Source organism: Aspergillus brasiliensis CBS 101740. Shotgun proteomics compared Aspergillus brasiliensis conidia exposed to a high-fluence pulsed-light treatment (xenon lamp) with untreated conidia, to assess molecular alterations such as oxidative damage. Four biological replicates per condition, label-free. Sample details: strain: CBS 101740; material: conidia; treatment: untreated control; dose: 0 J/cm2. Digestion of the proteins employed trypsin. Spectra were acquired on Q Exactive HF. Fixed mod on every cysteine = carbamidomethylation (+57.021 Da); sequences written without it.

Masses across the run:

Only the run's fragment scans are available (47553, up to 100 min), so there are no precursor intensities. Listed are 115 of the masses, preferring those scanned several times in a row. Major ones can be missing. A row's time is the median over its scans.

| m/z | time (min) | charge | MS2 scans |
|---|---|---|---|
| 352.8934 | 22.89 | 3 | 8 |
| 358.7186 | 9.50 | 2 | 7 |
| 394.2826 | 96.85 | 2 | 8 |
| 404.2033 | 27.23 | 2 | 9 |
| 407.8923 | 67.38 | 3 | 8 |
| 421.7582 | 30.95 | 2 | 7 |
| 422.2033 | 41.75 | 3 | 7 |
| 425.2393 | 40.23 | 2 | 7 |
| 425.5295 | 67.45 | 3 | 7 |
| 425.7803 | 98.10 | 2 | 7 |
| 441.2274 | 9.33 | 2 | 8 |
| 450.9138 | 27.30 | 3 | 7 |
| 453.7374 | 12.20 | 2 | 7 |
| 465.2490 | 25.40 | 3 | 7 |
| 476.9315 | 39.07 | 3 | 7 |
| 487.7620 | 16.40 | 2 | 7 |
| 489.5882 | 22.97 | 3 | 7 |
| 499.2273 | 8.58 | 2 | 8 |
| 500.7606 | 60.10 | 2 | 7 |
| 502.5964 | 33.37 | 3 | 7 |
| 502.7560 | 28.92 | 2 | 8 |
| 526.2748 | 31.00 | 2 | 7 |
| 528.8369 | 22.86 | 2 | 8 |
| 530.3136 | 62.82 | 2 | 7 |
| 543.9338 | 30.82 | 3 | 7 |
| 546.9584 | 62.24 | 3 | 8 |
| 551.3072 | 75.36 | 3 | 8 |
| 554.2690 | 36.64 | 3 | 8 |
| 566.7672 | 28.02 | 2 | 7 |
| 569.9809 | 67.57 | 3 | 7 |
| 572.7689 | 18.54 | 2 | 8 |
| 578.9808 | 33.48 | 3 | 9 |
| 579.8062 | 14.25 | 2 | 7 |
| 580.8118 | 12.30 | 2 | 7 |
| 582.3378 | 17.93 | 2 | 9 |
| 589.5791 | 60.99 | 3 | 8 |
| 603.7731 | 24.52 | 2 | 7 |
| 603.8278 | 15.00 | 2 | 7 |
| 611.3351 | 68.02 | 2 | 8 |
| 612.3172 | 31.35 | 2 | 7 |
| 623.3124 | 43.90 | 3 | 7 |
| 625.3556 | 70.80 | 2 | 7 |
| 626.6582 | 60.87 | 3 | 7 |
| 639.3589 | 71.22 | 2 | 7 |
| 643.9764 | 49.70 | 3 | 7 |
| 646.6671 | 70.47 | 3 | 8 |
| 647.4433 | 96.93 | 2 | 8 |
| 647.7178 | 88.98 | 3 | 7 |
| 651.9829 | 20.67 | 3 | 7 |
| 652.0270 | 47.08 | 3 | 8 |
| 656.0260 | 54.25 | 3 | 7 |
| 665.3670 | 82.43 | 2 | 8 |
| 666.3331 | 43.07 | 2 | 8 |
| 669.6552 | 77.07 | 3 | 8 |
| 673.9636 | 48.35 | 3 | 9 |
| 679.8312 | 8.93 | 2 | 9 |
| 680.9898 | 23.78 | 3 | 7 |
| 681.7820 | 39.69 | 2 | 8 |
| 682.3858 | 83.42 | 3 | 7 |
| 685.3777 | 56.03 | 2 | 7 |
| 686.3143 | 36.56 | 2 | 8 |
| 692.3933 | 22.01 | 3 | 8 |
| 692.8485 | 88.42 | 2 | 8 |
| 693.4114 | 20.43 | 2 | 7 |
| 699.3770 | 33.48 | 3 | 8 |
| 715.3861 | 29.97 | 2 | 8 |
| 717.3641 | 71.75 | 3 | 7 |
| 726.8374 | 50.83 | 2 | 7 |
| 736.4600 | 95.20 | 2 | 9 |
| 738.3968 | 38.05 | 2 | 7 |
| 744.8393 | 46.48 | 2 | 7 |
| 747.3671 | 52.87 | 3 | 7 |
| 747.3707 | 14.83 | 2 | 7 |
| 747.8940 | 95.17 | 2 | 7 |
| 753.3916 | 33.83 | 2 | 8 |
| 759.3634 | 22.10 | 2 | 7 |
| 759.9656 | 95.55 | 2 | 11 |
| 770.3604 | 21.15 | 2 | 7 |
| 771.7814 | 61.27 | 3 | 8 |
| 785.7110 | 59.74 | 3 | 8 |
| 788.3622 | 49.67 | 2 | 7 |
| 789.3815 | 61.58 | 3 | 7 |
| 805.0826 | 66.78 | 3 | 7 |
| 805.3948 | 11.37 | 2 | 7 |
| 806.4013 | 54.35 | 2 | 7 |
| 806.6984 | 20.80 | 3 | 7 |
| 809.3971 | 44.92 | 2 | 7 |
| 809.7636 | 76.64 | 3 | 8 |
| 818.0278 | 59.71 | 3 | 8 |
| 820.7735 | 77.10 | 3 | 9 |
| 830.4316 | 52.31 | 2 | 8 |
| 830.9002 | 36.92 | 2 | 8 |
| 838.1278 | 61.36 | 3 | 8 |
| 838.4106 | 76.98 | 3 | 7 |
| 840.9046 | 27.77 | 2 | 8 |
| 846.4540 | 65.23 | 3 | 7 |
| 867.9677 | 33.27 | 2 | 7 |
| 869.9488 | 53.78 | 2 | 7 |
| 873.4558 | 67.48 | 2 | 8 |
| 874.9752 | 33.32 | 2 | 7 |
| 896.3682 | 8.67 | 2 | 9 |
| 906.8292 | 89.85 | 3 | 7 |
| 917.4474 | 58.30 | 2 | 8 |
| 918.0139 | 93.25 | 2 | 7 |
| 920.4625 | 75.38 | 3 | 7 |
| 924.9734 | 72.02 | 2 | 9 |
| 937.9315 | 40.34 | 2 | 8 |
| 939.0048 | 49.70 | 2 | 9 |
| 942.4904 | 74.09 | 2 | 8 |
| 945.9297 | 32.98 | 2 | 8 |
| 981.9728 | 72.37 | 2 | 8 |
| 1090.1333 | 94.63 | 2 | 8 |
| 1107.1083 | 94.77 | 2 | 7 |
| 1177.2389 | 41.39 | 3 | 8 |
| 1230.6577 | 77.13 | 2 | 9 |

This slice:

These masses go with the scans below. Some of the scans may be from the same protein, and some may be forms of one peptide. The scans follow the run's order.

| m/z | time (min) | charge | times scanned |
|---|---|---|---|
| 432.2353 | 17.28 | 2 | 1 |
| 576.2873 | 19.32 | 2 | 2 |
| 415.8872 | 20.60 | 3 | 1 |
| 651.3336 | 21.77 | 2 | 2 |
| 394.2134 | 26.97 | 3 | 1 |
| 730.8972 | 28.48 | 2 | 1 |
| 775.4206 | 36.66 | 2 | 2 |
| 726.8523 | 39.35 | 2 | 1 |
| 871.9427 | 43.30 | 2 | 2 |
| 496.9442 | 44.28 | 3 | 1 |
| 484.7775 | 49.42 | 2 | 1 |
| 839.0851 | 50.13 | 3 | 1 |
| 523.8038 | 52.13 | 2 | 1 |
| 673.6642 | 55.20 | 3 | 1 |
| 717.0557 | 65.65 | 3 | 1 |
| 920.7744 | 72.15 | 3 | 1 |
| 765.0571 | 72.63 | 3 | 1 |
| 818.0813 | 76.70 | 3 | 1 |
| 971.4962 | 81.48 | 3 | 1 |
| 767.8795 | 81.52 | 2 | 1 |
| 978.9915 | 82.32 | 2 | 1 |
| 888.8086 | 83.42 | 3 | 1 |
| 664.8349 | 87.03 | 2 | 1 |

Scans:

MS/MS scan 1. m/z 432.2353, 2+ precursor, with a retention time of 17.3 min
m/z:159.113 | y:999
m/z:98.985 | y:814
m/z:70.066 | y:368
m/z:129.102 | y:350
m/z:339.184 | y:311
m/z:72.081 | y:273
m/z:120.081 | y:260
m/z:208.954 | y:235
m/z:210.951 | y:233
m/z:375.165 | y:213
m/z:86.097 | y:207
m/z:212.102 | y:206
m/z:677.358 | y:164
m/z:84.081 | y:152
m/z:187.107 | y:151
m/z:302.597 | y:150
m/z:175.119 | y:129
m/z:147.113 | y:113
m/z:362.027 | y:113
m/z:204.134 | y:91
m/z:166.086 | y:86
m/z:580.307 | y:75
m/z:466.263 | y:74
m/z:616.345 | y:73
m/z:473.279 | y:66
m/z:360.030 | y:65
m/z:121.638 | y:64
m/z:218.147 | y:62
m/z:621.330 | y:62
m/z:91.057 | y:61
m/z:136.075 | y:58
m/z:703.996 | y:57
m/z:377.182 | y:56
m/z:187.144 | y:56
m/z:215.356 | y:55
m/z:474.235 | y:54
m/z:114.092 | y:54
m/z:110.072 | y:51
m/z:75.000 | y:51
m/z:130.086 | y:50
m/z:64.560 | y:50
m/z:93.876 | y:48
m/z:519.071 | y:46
Top hit: SVPNYVGK
Reliability: secure
Peak assignments:
* 70.066 = immonium P
* 72.081 = immonium V
* 84.081 = immonium K-NH3
* 129.102 = y1-H2O
* 130.086 = y1-NH3
* 136.075 = immonium Y
* 147.113 = y1
* 159.113 = a2
* 187.107 = b2
* 204.134 = y2
* 339.184 = y6²⁺
* 375.165 = internal PNY
* 377.182 = internal NYV
* 466.263 = y4
* 474.235 = internal VPNY
* 580.307 = y5
* 677.358 = y6

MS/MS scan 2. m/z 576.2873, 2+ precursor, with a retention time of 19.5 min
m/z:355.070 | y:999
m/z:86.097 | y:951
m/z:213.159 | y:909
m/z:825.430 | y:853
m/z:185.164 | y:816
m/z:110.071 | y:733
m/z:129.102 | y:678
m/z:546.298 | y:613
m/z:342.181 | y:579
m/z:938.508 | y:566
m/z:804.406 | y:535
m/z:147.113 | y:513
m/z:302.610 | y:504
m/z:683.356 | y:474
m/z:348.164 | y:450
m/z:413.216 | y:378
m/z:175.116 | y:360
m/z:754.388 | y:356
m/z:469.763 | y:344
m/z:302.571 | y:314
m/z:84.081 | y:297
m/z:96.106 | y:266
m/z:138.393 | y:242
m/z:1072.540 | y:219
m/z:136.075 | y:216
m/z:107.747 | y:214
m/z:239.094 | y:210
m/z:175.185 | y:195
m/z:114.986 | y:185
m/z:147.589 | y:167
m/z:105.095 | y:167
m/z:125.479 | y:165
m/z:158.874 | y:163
Top hit: unknown

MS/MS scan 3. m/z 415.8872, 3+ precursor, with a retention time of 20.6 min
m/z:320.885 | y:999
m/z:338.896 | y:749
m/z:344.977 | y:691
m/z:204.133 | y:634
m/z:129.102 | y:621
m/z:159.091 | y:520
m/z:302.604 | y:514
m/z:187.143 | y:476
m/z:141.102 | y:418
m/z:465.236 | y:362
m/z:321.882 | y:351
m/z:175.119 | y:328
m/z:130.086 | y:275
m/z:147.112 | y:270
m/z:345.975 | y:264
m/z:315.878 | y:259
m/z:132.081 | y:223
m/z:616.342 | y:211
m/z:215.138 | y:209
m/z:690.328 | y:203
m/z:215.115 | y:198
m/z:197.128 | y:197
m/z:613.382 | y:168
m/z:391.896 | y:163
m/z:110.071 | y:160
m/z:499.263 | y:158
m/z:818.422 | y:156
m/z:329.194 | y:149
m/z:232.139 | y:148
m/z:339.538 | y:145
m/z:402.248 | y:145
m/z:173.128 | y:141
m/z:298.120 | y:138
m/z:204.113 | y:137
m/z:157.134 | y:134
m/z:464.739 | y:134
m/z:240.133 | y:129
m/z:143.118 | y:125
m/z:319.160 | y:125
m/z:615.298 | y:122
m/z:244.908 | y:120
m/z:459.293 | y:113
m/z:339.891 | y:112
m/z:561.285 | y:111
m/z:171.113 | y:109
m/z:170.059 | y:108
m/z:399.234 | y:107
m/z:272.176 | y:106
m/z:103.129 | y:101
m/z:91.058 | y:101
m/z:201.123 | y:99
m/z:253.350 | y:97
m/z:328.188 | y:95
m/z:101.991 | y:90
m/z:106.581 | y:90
Top hit: LWQKEEIDGK
Reliability: secure
Peak assignments:
* 129.102 = y1-H2O
* 130.086 = y1-NH3
* 147.112 = y1
* 159.091 = immonium W
* 204.133 = y2
* 272.176 = a2
* 319.160 = y3
* 464.739 = y8-H2O²⁺
* 561.285 = y5
* 690.328 = y6
* 818.422 = y7

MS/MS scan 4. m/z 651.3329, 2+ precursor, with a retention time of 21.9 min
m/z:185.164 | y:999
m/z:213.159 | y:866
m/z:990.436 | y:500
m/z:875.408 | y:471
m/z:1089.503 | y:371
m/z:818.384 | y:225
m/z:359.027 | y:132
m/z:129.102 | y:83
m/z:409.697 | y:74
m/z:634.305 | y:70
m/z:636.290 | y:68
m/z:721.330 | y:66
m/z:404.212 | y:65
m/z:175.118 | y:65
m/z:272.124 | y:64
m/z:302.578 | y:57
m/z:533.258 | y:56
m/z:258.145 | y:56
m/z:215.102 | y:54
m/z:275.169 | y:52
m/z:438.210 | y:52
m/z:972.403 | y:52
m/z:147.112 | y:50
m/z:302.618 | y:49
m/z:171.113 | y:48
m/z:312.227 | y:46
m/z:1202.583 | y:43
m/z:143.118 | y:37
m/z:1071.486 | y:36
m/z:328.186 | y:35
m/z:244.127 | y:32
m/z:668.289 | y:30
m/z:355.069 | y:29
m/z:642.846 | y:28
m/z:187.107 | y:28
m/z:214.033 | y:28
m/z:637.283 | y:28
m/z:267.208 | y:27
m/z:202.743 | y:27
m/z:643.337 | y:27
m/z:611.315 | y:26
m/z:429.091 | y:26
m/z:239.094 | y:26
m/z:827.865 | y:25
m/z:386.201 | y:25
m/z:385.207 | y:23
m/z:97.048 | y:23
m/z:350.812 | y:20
Top hit: VLVDGPSTEEQK
Reliability: secure
Peak assignments:
* 129.102 = y1-H2O
* 147.112 = y1
* 185.164 = a2
* 187.107 = internal VD-CO
* 213.159 = b2
* 215.102 = internal VD
* 258.145 = y2-NH3
* 272.124 = internal VDG
* 275.169 = y2
* 312.227 = b3
* 328.186 = internal LVD
* 385.207 = internal LVDG
* 386.201 = y3-H2O
* 404.212 = y3
* 409.697 = y7²⁺
* 438.210 = y8²⁺
* 533.258 = y4
* 634.305 = y5
* 721.330 = y6
* 818.384 = y7
* 875.408 = y8
* 990.436 = y9
* 1071.486 = y10-H2O
* 1089.503 = y10
* 1202.583 = y11

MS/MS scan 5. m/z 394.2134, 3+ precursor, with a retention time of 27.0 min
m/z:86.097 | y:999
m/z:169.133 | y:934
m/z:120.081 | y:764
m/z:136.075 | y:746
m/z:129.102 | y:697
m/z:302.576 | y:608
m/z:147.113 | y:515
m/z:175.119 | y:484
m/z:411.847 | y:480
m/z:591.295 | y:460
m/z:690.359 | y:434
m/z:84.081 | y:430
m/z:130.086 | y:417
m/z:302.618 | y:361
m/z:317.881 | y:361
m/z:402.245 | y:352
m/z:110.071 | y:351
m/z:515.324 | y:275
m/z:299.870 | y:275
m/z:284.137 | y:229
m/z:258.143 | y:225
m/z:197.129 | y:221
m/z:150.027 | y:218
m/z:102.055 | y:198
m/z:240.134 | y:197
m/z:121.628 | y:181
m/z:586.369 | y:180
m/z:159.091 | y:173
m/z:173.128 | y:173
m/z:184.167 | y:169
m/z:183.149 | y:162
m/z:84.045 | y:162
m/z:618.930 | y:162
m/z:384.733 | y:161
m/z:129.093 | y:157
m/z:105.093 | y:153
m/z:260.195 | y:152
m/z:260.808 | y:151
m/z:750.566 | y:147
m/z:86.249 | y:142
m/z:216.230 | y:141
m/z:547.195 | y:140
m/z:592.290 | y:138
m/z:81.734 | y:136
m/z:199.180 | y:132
Top hit: unassigned

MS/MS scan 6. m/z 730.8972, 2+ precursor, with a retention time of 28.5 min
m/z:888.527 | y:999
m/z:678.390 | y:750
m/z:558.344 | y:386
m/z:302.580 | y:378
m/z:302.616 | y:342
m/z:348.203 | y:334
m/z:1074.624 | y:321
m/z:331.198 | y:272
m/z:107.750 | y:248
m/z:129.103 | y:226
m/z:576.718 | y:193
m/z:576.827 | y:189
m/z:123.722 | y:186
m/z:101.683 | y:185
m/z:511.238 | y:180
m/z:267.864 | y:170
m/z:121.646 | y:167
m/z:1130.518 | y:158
Top hit: SNGQSVPIPLHPSK
Reliability: probable
Peak assignments:
* 129.103 = y1-H2O
* 331.198 = y3
* 348.203 = internal PLH
* 558.344 = internal PIPLH
* 678.390 = y6
* 888.527 = y8
* 1074.624 = y10

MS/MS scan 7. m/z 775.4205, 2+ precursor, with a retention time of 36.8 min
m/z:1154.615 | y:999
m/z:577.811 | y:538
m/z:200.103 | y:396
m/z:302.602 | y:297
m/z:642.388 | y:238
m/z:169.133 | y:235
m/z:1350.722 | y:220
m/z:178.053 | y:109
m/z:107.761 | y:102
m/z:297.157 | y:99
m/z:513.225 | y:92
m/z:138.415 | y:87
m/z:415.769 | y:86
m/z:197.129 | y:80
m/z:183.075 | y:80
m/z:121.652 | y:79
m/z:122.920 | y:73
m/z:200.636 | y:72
Top hit: AQPVPGETQPSLAVR
Reliability: probable
Peak assignments:
* 169.133 = internal PV-CO
* 183.075 = b2-NH3
* 197.129 = internal PV
* 200.103 = b2
* 297.157 = b3
* 513.225 = internal PGETQ
* 577.811 = y11²⁺
* 642.388 = y6
* 1154.615 = y11
* 1350.722 = y13

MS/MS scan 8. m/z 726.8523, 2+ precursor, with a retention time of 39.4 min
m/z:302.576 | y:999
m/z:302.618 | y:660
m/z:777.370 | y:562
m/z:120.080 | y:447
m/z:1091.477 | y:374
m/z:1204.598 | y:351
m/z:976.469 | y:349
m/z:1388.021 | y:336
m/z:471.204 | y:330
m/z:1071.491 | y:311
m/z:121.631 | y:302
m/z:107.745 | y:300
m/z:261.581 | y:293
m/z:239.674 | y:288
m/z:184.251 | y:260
Top hit: FTLDAQGSTVEER
Reliability: probable
Peak assignments:
* 120.080 = immonium F
* 777.370 = y7
* 976.469 = y9
* 1091.477 = y10
* 1204.598 = y11

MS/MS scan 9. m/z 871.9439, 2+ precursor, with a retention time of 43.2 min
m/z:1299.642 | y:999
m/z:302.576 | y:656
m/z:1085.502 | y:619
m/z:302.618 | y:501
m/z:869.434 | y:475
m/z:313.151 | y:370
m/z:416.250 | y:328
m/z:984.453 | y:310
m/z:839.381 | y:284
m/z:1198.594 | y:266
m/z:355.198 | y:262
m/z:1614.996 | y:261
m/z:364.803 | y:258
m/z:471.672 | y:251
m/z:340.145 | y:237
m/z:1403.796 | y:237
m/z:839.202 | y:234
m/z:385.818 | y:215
Top hit: TATGITLTDGTQYTATK
Reliability: probable
Peak assignments:
* 313.151 = b4-H2O
* 869.434 = y8
* 984.453 = y9
* 1085.502 = y10
* 1198.594 = y11
* 1299.642 = y12

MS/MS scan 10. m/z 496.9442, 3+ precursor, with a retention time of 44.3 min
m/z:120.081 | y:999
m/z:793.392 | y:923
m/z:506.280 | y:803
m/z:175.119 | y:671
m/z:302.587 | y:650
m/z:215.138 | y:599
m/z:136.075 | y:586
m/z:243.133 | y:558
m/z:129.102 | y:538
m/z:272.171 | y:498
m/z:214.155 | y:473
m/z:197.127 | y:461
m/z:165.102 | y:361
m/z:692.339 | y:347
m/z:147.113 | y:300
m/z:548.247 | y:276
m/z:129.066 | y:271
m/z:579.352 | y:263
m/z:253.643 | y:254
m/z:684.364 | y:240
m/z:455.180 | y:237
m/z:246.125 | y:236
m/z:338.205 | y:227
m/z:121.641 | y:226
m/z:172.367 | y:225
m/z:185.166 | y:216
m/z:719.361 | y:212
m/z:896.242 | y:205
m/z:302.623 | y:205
Top hit: QILELVTGEPHPR
Reliability: probable
Peak assignments:
* 175.119 = y1
* 214.155 = a2
* 253.643 = y4²⁺
* 272.171 = y2
* 338.205 = b3-NH3
* 506.280 = y4
* 579.352 = b5-H2O
* 692.339 = y6
* 793.392 = y7

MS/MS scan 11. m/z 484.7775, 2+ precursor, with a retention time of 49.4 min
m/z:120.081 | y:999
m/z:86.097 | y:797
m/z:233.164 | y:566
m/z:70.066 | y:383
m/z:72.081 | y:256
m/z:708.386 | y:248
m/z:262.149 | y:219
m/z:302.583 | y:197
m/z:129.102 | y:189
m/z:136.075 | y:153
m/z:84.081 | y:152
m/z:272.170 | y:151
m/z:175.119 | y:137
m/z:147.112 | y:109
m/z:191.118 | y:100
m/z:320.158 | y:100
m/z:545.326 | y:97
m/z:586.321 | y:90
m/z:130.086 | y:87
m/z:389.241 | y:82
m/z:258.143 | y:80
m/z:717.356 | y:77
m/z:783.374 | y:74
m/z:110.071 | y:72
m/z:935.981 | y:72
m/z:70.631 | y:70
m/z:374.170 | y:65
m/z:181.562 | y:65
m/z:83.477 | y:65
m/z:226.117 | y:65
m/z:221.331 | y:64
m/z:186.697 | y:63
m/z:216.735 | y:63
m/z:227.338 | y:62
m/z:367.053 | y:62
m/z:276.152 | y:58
Top hit: unassigned

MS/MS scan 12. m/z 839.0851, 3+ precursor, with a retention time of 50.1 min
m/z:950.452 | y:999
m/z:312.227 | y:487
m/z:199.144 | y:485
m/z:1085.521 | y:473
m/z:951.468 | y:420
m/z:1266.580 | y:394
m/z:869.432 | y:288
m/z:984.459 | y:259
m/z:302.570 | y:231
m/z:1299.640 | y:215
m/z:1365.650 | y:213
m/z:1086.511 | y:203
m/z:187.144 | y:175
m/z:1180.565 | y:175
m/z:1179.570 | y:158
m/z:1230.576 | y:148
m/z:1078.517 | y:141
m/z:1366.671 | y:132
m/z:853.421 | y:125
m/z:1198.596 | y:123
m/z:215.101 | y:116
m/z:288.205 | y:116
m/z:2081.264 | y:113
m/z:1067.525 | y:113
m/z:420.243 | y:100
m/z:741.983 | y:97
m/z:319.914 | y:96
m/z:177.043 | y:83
Against scan 9, the neutral mass is about 772.36 Da heavier. Recurring here: scan 9's y8, y9, y11 and y12.
Top hit: VDIDDSKTATGITLTDGTQYTATK
Reliability: probable
Peak assignments:
* 215.101 = b2
* 420.243 = y4
* 869.432 = y8
* 984.459 = y9
* 1198.596 = y11
* 1299.640 = y12

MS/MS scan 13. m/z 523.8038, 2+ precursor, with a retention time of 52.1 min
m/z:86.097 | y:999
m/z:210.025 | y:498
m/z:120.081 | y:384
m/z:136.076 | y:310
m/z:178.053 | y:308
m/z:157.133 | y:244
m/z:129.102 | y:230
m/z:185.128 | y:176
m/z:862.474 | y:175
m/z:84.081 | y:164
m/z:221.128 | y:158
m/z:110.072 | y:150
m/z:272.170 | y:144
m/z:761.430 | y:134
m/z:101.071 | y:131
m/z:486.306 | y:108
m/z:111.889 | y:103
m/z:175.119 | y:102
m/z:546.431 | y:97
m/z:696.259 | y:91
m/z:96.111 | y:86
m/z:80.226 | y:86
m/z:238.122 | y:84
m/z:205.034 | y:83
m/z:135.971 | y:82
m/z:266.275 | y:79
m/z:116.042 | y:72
Top hit: ALTFQLTPR
Reliability: secure
Peak assignments:
* 86.097 = immonium L/I
* 101.071 = immonium Q
* 120.081 = immonium F
* 157.133 = a2
* 175.119 = y1
* 185.128 = b2
* 272.170 = y2
* 486.306 = y4
* 761.430 = y6
* 862.474 = y7

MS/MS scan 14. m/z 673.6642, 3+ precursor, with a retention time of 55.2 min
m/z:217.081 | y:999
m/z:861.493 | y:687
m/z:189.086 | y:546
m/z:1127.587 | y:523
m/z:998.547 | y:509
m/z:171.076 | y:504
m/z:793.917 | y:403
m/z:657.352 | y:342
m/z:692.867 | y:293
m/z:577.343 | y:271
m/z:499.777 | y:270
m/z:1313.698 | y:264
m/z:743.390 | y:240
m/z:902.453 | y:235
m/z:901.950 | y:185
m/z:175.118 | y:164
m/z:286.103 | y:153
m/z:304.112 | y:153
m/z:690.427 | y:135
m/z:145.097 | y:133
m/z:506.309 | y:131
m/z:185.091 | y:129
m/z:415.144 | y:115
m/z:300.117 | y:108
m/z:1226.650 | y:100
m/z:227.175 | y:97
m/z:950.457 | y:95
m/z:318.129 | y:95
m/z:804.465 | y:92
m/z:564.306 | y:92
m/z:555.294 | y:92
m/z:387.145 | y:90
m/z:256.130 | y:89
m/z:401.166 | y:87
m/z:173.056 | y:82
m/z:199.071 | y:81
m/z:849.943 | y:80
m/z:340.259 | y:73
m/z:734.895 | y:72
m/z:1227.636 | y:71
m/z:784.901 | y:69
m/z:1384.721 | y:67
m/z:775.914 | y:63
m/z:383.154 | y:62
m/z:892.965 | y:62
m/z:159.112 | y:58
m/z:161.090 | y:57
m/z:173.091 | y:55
Top hit: none found

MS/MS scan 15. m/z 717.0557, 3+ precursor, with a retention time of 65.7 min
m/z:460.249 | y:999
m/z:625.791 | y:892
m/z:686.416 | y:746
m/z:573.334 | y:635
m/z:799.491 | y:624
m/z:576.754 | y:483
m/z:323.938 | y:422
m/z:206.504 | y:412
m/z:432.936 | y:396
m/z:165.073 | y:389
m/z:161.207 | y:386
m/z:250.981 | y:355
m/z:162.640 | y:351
Top hit: VPM(ox)DGNHISSPVVLLLPTSR via the M+1 peak
Reliability: probable
Peak assignments:
* 460.249 = y4
* 573.334 = y5
* 625.791 = b12²⁺
* 686.416 = y6
* 799.491 = y7

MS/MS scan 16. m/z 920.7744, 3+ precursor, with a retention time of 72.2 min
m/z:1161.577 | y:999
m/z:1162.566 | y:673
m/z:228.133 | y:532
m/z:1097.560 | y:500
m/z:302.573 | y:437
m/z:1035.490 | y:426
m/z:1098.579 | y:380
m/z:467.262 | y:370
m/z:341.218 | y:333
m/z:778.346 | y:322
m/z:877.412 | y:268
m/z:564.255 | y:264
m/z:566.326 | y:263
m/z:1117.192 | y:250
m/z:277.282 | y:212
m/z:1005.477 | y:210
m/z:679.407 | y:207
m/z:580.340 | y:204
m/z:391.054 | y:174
Top hit: VQIVGSSFFQNAGTAAM(ox)GTVVDTQCR
Reliability: uncertain
Peak assignments:
* 228.133 = b2
* 341.218 = b3
* 564.255 = y4
* 566.326 = b6-H2O
* 778.346 = y6
* 877.412 = y7
* 1035.490 = y9

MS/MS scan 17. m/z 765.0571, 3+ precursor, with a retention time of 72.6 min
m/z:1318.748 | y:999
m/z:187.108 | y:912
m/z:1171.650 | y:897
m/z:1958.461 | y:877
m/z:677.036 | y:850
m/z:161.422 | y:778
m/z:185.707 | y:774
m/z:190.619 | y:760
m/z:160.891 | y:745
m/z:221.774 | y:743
Top hit: SATLVASDDDFTLYAVTTFKK
Reliability: uncertain
Peak assignments:
* 1171.650 = y10
* 1318.748 = y11

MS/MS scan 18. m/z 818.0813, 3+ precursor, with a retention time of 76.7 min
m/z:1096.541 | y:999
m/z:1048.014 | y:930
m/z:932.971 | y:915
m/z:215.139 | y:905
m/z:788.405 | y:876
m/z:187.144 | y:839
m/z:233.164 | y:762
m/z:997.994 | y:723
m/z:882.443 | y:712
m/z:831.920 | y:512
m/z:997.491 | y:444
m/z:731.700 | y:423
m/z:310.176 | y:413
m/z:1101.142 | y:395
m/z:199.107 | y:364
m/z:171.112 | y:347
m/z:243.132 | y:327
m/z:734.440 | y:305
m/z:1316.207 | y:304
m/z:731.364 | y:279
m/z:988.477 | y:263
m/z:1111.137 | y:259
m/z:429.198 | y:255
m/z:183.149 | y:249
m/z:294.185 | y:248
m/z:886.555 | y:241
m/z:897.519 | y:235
Top hit: FLPTETTSPTFNDDLLREISR
Reliability: probable
Peak assignments:
* 171.112 = internal PT-CO
* 199.107 = internal PT
* 215.139 = internal EI-CO
* 233.164 = a2
* 243.132 = internal EI
* 429.198 = internal PTET
* 731.364 = y12-NH3²⁺
* 788.405 = y13²⁺
* 831.920 = y14²⁺
* 882.443 = y15²⁺
* 932.971 = y16²⁺
* 988.477 = y17-H2O²⁺
* 997.491 = y17²⁺
* 997.994 = y17²⁺ isotope
* 1048.014 = y18²⁺
* 1096.541 = y19²⁺

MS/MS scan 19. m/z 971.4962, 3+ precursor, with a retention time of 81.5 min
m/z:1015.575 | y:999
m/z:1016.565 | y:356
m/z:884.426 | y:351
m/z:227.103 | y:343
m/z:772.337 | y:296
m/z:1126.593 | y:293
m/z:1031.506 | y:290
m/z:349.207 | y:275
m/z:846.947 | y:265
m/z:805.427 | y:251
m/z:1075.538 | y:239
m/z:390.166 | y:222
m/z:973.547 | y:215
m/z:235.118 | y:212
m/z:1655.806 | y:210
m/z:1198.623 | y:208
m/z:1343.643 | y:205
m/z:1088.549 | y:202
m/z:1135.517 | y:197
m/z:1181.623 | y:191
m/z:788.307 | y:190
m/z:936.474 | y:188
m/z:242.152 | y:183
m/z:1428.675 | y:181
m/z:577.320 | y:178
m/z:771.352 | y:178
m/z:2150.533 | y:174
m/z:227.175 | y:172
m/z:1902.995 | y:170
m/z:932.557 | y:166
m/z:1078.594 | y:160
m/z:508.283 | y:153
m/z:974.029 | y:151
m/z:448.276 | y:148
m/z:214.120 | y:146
Top hit: LLPEYFPHIFGPNEDQPLDIEVTTK
Reliability: probable
Peak assignments:
* 227.175 = b2
* 349.207 = y3
* 390.166 = internal PEY
* 448.276 = y4
* 508.283 = y9²⁺
* 577.320 = y5
* 805.427 = y7
* 1075.538 = y19²⁺
* 1126.593 = y10-NH3
* 1343.643 = y23²⁺
* 1655.806 = y15

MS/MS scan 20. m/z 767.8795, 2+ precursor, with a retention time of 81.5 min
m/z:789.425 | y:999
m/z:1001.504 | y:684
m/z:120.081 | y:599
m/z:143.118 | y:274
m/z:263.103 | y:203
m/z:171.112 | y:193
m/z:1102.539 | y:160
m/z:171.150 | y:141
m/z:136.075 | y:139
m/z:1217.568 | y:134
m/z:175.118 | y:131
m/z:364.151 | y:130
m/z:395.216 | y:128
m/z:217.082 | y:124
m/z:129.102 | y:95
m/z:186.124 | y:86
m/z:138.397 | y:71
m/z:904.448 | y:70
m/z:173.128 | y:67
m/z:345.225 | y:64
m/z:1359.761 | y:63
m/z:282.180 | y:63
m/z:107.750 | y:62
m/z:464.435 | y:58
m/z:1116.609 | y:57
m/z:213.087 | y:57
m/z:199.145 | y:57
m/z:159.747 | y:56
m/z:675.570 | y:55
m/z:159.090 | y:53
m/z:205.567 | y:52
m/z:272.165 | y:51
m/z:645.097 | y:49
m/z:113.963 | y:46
Top hit: GIFDTPDPFAEVAR
Reliability: secure
Peak assignments:
* 120.081 = immonium F
* 143.118 = a2
* 171.112 = b2
* 175.118 = y1
* 213.087 = internal PD
* 217.082 = internal DT
* 263.103 = internal FD
* 345.225 = y3
* 364.151 = internal FDT
* 395.216 = y7²⁺
* 789.425 = y7
* 904.448 = y8
* 1001.504 = y9
* 1102.539 = y10
* 1217.568 = y11

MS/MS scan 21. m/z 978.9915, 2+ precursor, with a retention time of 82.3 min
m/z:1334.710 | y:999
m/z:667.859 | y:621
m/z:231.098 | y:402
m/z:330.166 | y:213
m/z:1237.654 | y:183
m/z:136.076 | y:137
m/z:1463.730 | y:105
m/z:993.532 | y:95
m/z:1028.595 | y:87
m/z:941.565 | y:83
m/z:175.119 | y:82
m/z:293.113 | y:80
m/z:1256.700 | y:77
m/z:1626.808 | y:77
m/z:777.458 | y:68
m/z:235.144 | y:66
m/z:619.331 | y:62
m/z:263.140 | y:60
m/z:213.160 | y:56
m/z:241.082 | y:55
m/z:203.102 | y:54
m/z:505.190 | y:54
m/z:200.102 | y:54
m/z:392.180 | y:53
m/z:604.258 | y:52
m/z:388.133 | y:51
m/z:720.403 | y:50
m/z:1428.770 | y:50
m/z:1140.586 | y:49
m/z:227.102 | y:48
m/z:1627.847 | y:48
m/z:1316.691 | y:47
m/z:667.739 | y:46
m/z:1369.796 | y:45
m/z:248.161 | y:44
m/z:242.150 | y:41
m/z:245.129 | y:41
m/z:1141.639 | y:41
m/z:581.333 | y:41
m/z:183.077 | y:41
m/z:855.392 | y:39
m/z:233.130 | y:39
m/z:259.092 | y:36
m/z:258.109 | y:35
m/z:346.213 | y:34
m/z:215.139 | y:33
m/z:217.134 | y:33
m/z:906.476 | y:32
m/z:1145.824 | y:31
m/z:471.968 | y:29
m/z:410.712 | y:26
Top hit: TEVYEPPFSEFSVLGVR via the M+1 peak
Reliability: secure
Peak assignments:
* 136.076 = immonium Y
* 175.119 = y1
* 203.102 = a2
* 213.160 = internal VL
* 217.134 = internal PF-CO
* 227.102 = internal EP
* 231.098 = b2
* 235.144 = internal VY-CO
* 245.129 = internal PF
* 263.140 = internal VY
* 293.113 = internal YE
* 330.166 = b3
* 392.180 = internal EVY
* 604.258 = b5-H2O
* 619.331 = y11²⁺
* 667.859 = y12²⁺
* 777.458 = y7
* 993.532 = y9
* 1140.586 = y10
* 1237.654 = y11
* 1316.691 = y12-H2O
* 1334.710 = y12
* 1463.730 = y13
* 1626.808 = y14

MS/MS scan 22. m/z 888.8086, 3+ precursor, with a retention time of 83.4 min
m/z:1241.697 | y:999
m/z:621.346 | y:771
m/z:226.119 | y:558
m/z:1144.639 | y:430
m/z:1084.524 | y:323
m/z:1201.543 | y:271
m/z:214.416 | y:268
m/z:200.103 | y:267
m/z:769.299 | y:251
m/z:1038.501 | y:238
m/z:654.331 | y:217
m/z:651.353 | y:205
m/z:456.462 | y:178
Top hit: AQM(ox)PPLPEGFPQLPPEILQAQFAK via the M+1 peak
Reliability: uncertain
Peak assignments:
* 200.103 = b2
* 226.119 = internal PQ
* 621.346 = y11²⁺
* 654.331 = b6
* 1084.524 = b10
* 1144.639 = y10
* 1241.697 = y11

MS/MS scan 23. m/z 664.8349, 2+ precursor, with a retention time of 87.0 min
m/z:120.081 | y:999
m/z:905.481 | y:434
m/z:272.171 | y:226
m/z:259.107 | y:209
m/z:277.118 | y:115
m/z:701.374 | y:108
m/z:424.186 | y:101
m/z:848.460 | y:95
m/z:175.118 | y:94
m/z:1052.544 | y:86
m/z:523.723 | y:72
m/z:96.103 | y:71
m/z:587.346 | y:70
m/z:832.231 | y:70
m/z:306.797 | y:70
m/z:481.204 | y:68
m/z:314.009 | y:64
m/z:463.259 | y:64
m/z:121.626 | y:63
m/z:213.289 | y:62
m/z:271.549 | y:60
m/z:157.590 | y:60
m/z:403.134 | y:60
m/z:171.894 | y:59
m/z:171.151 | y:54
Top hit: (ac)-SFFGFNTTLPR
Reliability: secure
Peak assignments:
* 120.081 = immonium F
* 175.118 = y1
* 259.107 = b2-H2O
* 272.171 = y2
* 277.118 = b2
* 424.186 = b3
* 481.204 = b4
* 587.346 = y5
* 848.460 = y7
* 905.481 = y8
* 1052.544 = y9

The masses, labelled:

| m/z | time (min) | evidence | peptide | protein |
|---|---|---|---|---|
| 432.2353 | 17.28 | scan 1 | SVPNYVGK | Glucose-methanol-choline oxidoreductase N-terminal domain-containing protein (A0A1L9V1G5) |
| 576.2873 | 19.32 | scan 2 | no label | - |
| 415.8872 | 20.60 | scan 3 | LWQKEEIDGK | KOW domain-containing protein (A0A1L9UBR2) |
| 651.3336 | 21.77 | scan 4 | VLVDGPSTEEQK | KOW domain-containing protein (A0A1L9UBR2) |
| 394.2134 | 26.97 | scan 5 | no label | - |
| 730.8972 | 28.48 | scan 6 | SNGQSVPIPLHPSK | Uncharacterized protein (A0A1L9V2Y9) |
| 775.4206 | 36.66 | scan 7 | AQPVPGETQPSLAVR | mRNA decay factor PAT1 domain-containing protein (A0A1L9V007) |
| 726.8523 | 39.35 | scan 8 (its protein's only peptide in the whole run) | FTLDAQGSTVEER | SART-1 protein (A0A1L9UGW9) (rests on one peptide) |
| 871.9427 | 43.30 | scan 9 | TATGITLTDGTQYTATK | Glucose-methanol-choline oxidoreductase N-terminal domain-containing protein (A0A1L9V1G5) |
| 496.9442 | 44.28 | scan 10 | QILELVTGEPHPR | Hydantoinase B/oxoprolinase domain-containing protein (A0A1L9UNB9) |
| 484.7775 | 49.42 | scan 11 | no label | - |
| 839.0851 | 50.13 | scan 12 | VDIDDSKTATGITLTDGTQYTATK | Glucose-methanol-choline oxidoreductase N-terminal domain-containing protein (A0A1L9V1G5) |
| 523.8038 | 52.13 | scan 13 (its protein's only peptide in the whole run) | ALTFQLTPR | D-xylose reductase [NAD(P)H] (A0A1L9UMX8) (rests on one peptide) |
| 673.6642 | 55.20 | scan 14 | no label | - |
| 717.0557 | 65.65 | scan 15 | VPM(ox)DGNHISSPVVLLLPTSR via the M+1 peak | Glucose-methanol-choline oxidoreductase N-terminal domain-containing protein (A0A1L9V1G5) |
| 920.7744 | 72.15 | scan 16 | VQIVGSSFFQNAGTAAM(ox)GTVVDTQCR (uncertain) | Glucose-methanol-choline oxidoreductase N-terminal domain-containing protein (A0A1L9V1G5), if the peptide is right |
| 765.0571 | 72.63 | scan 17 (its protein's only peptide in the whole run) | SATLVASDDDFTLYAVTTFKK (uncertain) | V-type proton ATPase subunit C (A0A1L9UQ75), if the peptide is right (rests on one peptide) |
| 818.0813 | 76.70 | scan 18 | FLPTETTSPTFNDDLLREISR | Mannose-6-phosphate isomerase (A0A1L9UHV0) |
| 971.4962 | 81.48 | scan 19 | LLPEYFPHIFGPNEDQPLDIEVTTK | Hydantoinase B/oxoprolinase domain-containing protein (A0A1L9UNB9) |
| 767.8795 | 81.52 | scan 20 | GIFDTPDPFAEVAR | mRNA decay factor PAT1 domain-containing protein (A0A1L9V007) |
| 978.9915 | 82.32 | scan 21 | TEVYEPPFSEFSVLGVR via the M+1 peak | Mannose-6-phosphate isomerase (A0A1L9UHV0) |
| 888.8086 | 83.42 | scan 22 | AQM(ox)PPLPEGFPQLPPEILQAQFAK via the M+1 peak (uncertain) | mRNA decay factor PAT1 domain-containing protein (A0A1L9V007), if the peptide is right |
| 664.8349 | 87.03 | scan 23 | (ac)-SFFGFNTTLPR | mRNA decay factor PAT1 domain-containing protein (A0A1L9V007) |

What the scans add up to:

- Scans 1, 9, 12 and 15: 4 peptides of Glucose-methanol-choline oxidoreductase N-terminal domain-containing protein (ASPBRDRAFT_37016, A0A1L9V1G5). These scans cover residues 74-81, 218-241 and 375-394 of its 535 residues. Scan 16 may belong here too.
- Scans 3 and 4: 2 peptides of KOW domain-containing protein (ASPBRDRAFT_77378, A0A1L9UBR2). These scans cover residues 81-92 and 126-135 of its 187 residues.
- Scans 7, 20 and 23: 3 peptides of mRNA decay factor PAT1 domain-containing protein (ASPBRDRAFT_190467, A0A1L9V007). These scans cover residues 2-12, 22-35 and 657-671 of its 842 residues. Scan 22 may belong here too.
- Scans 10 and 19: 2 peptides of Hydantoinase B/oxoprolinase domain-containing protein (ASPBRDRAFT_173442, A0A1L9UNB9). These scans cover residues 52-64 and 407-431 of its 1279 residues.
- Scans 18 and 21: 2 peptides of Mannose-6-phosphate isomerase (ASPBRDRAFT_127322, A0A1L9UHV0). These scans cover residues 185-205 and 344-360 of its 428 residues.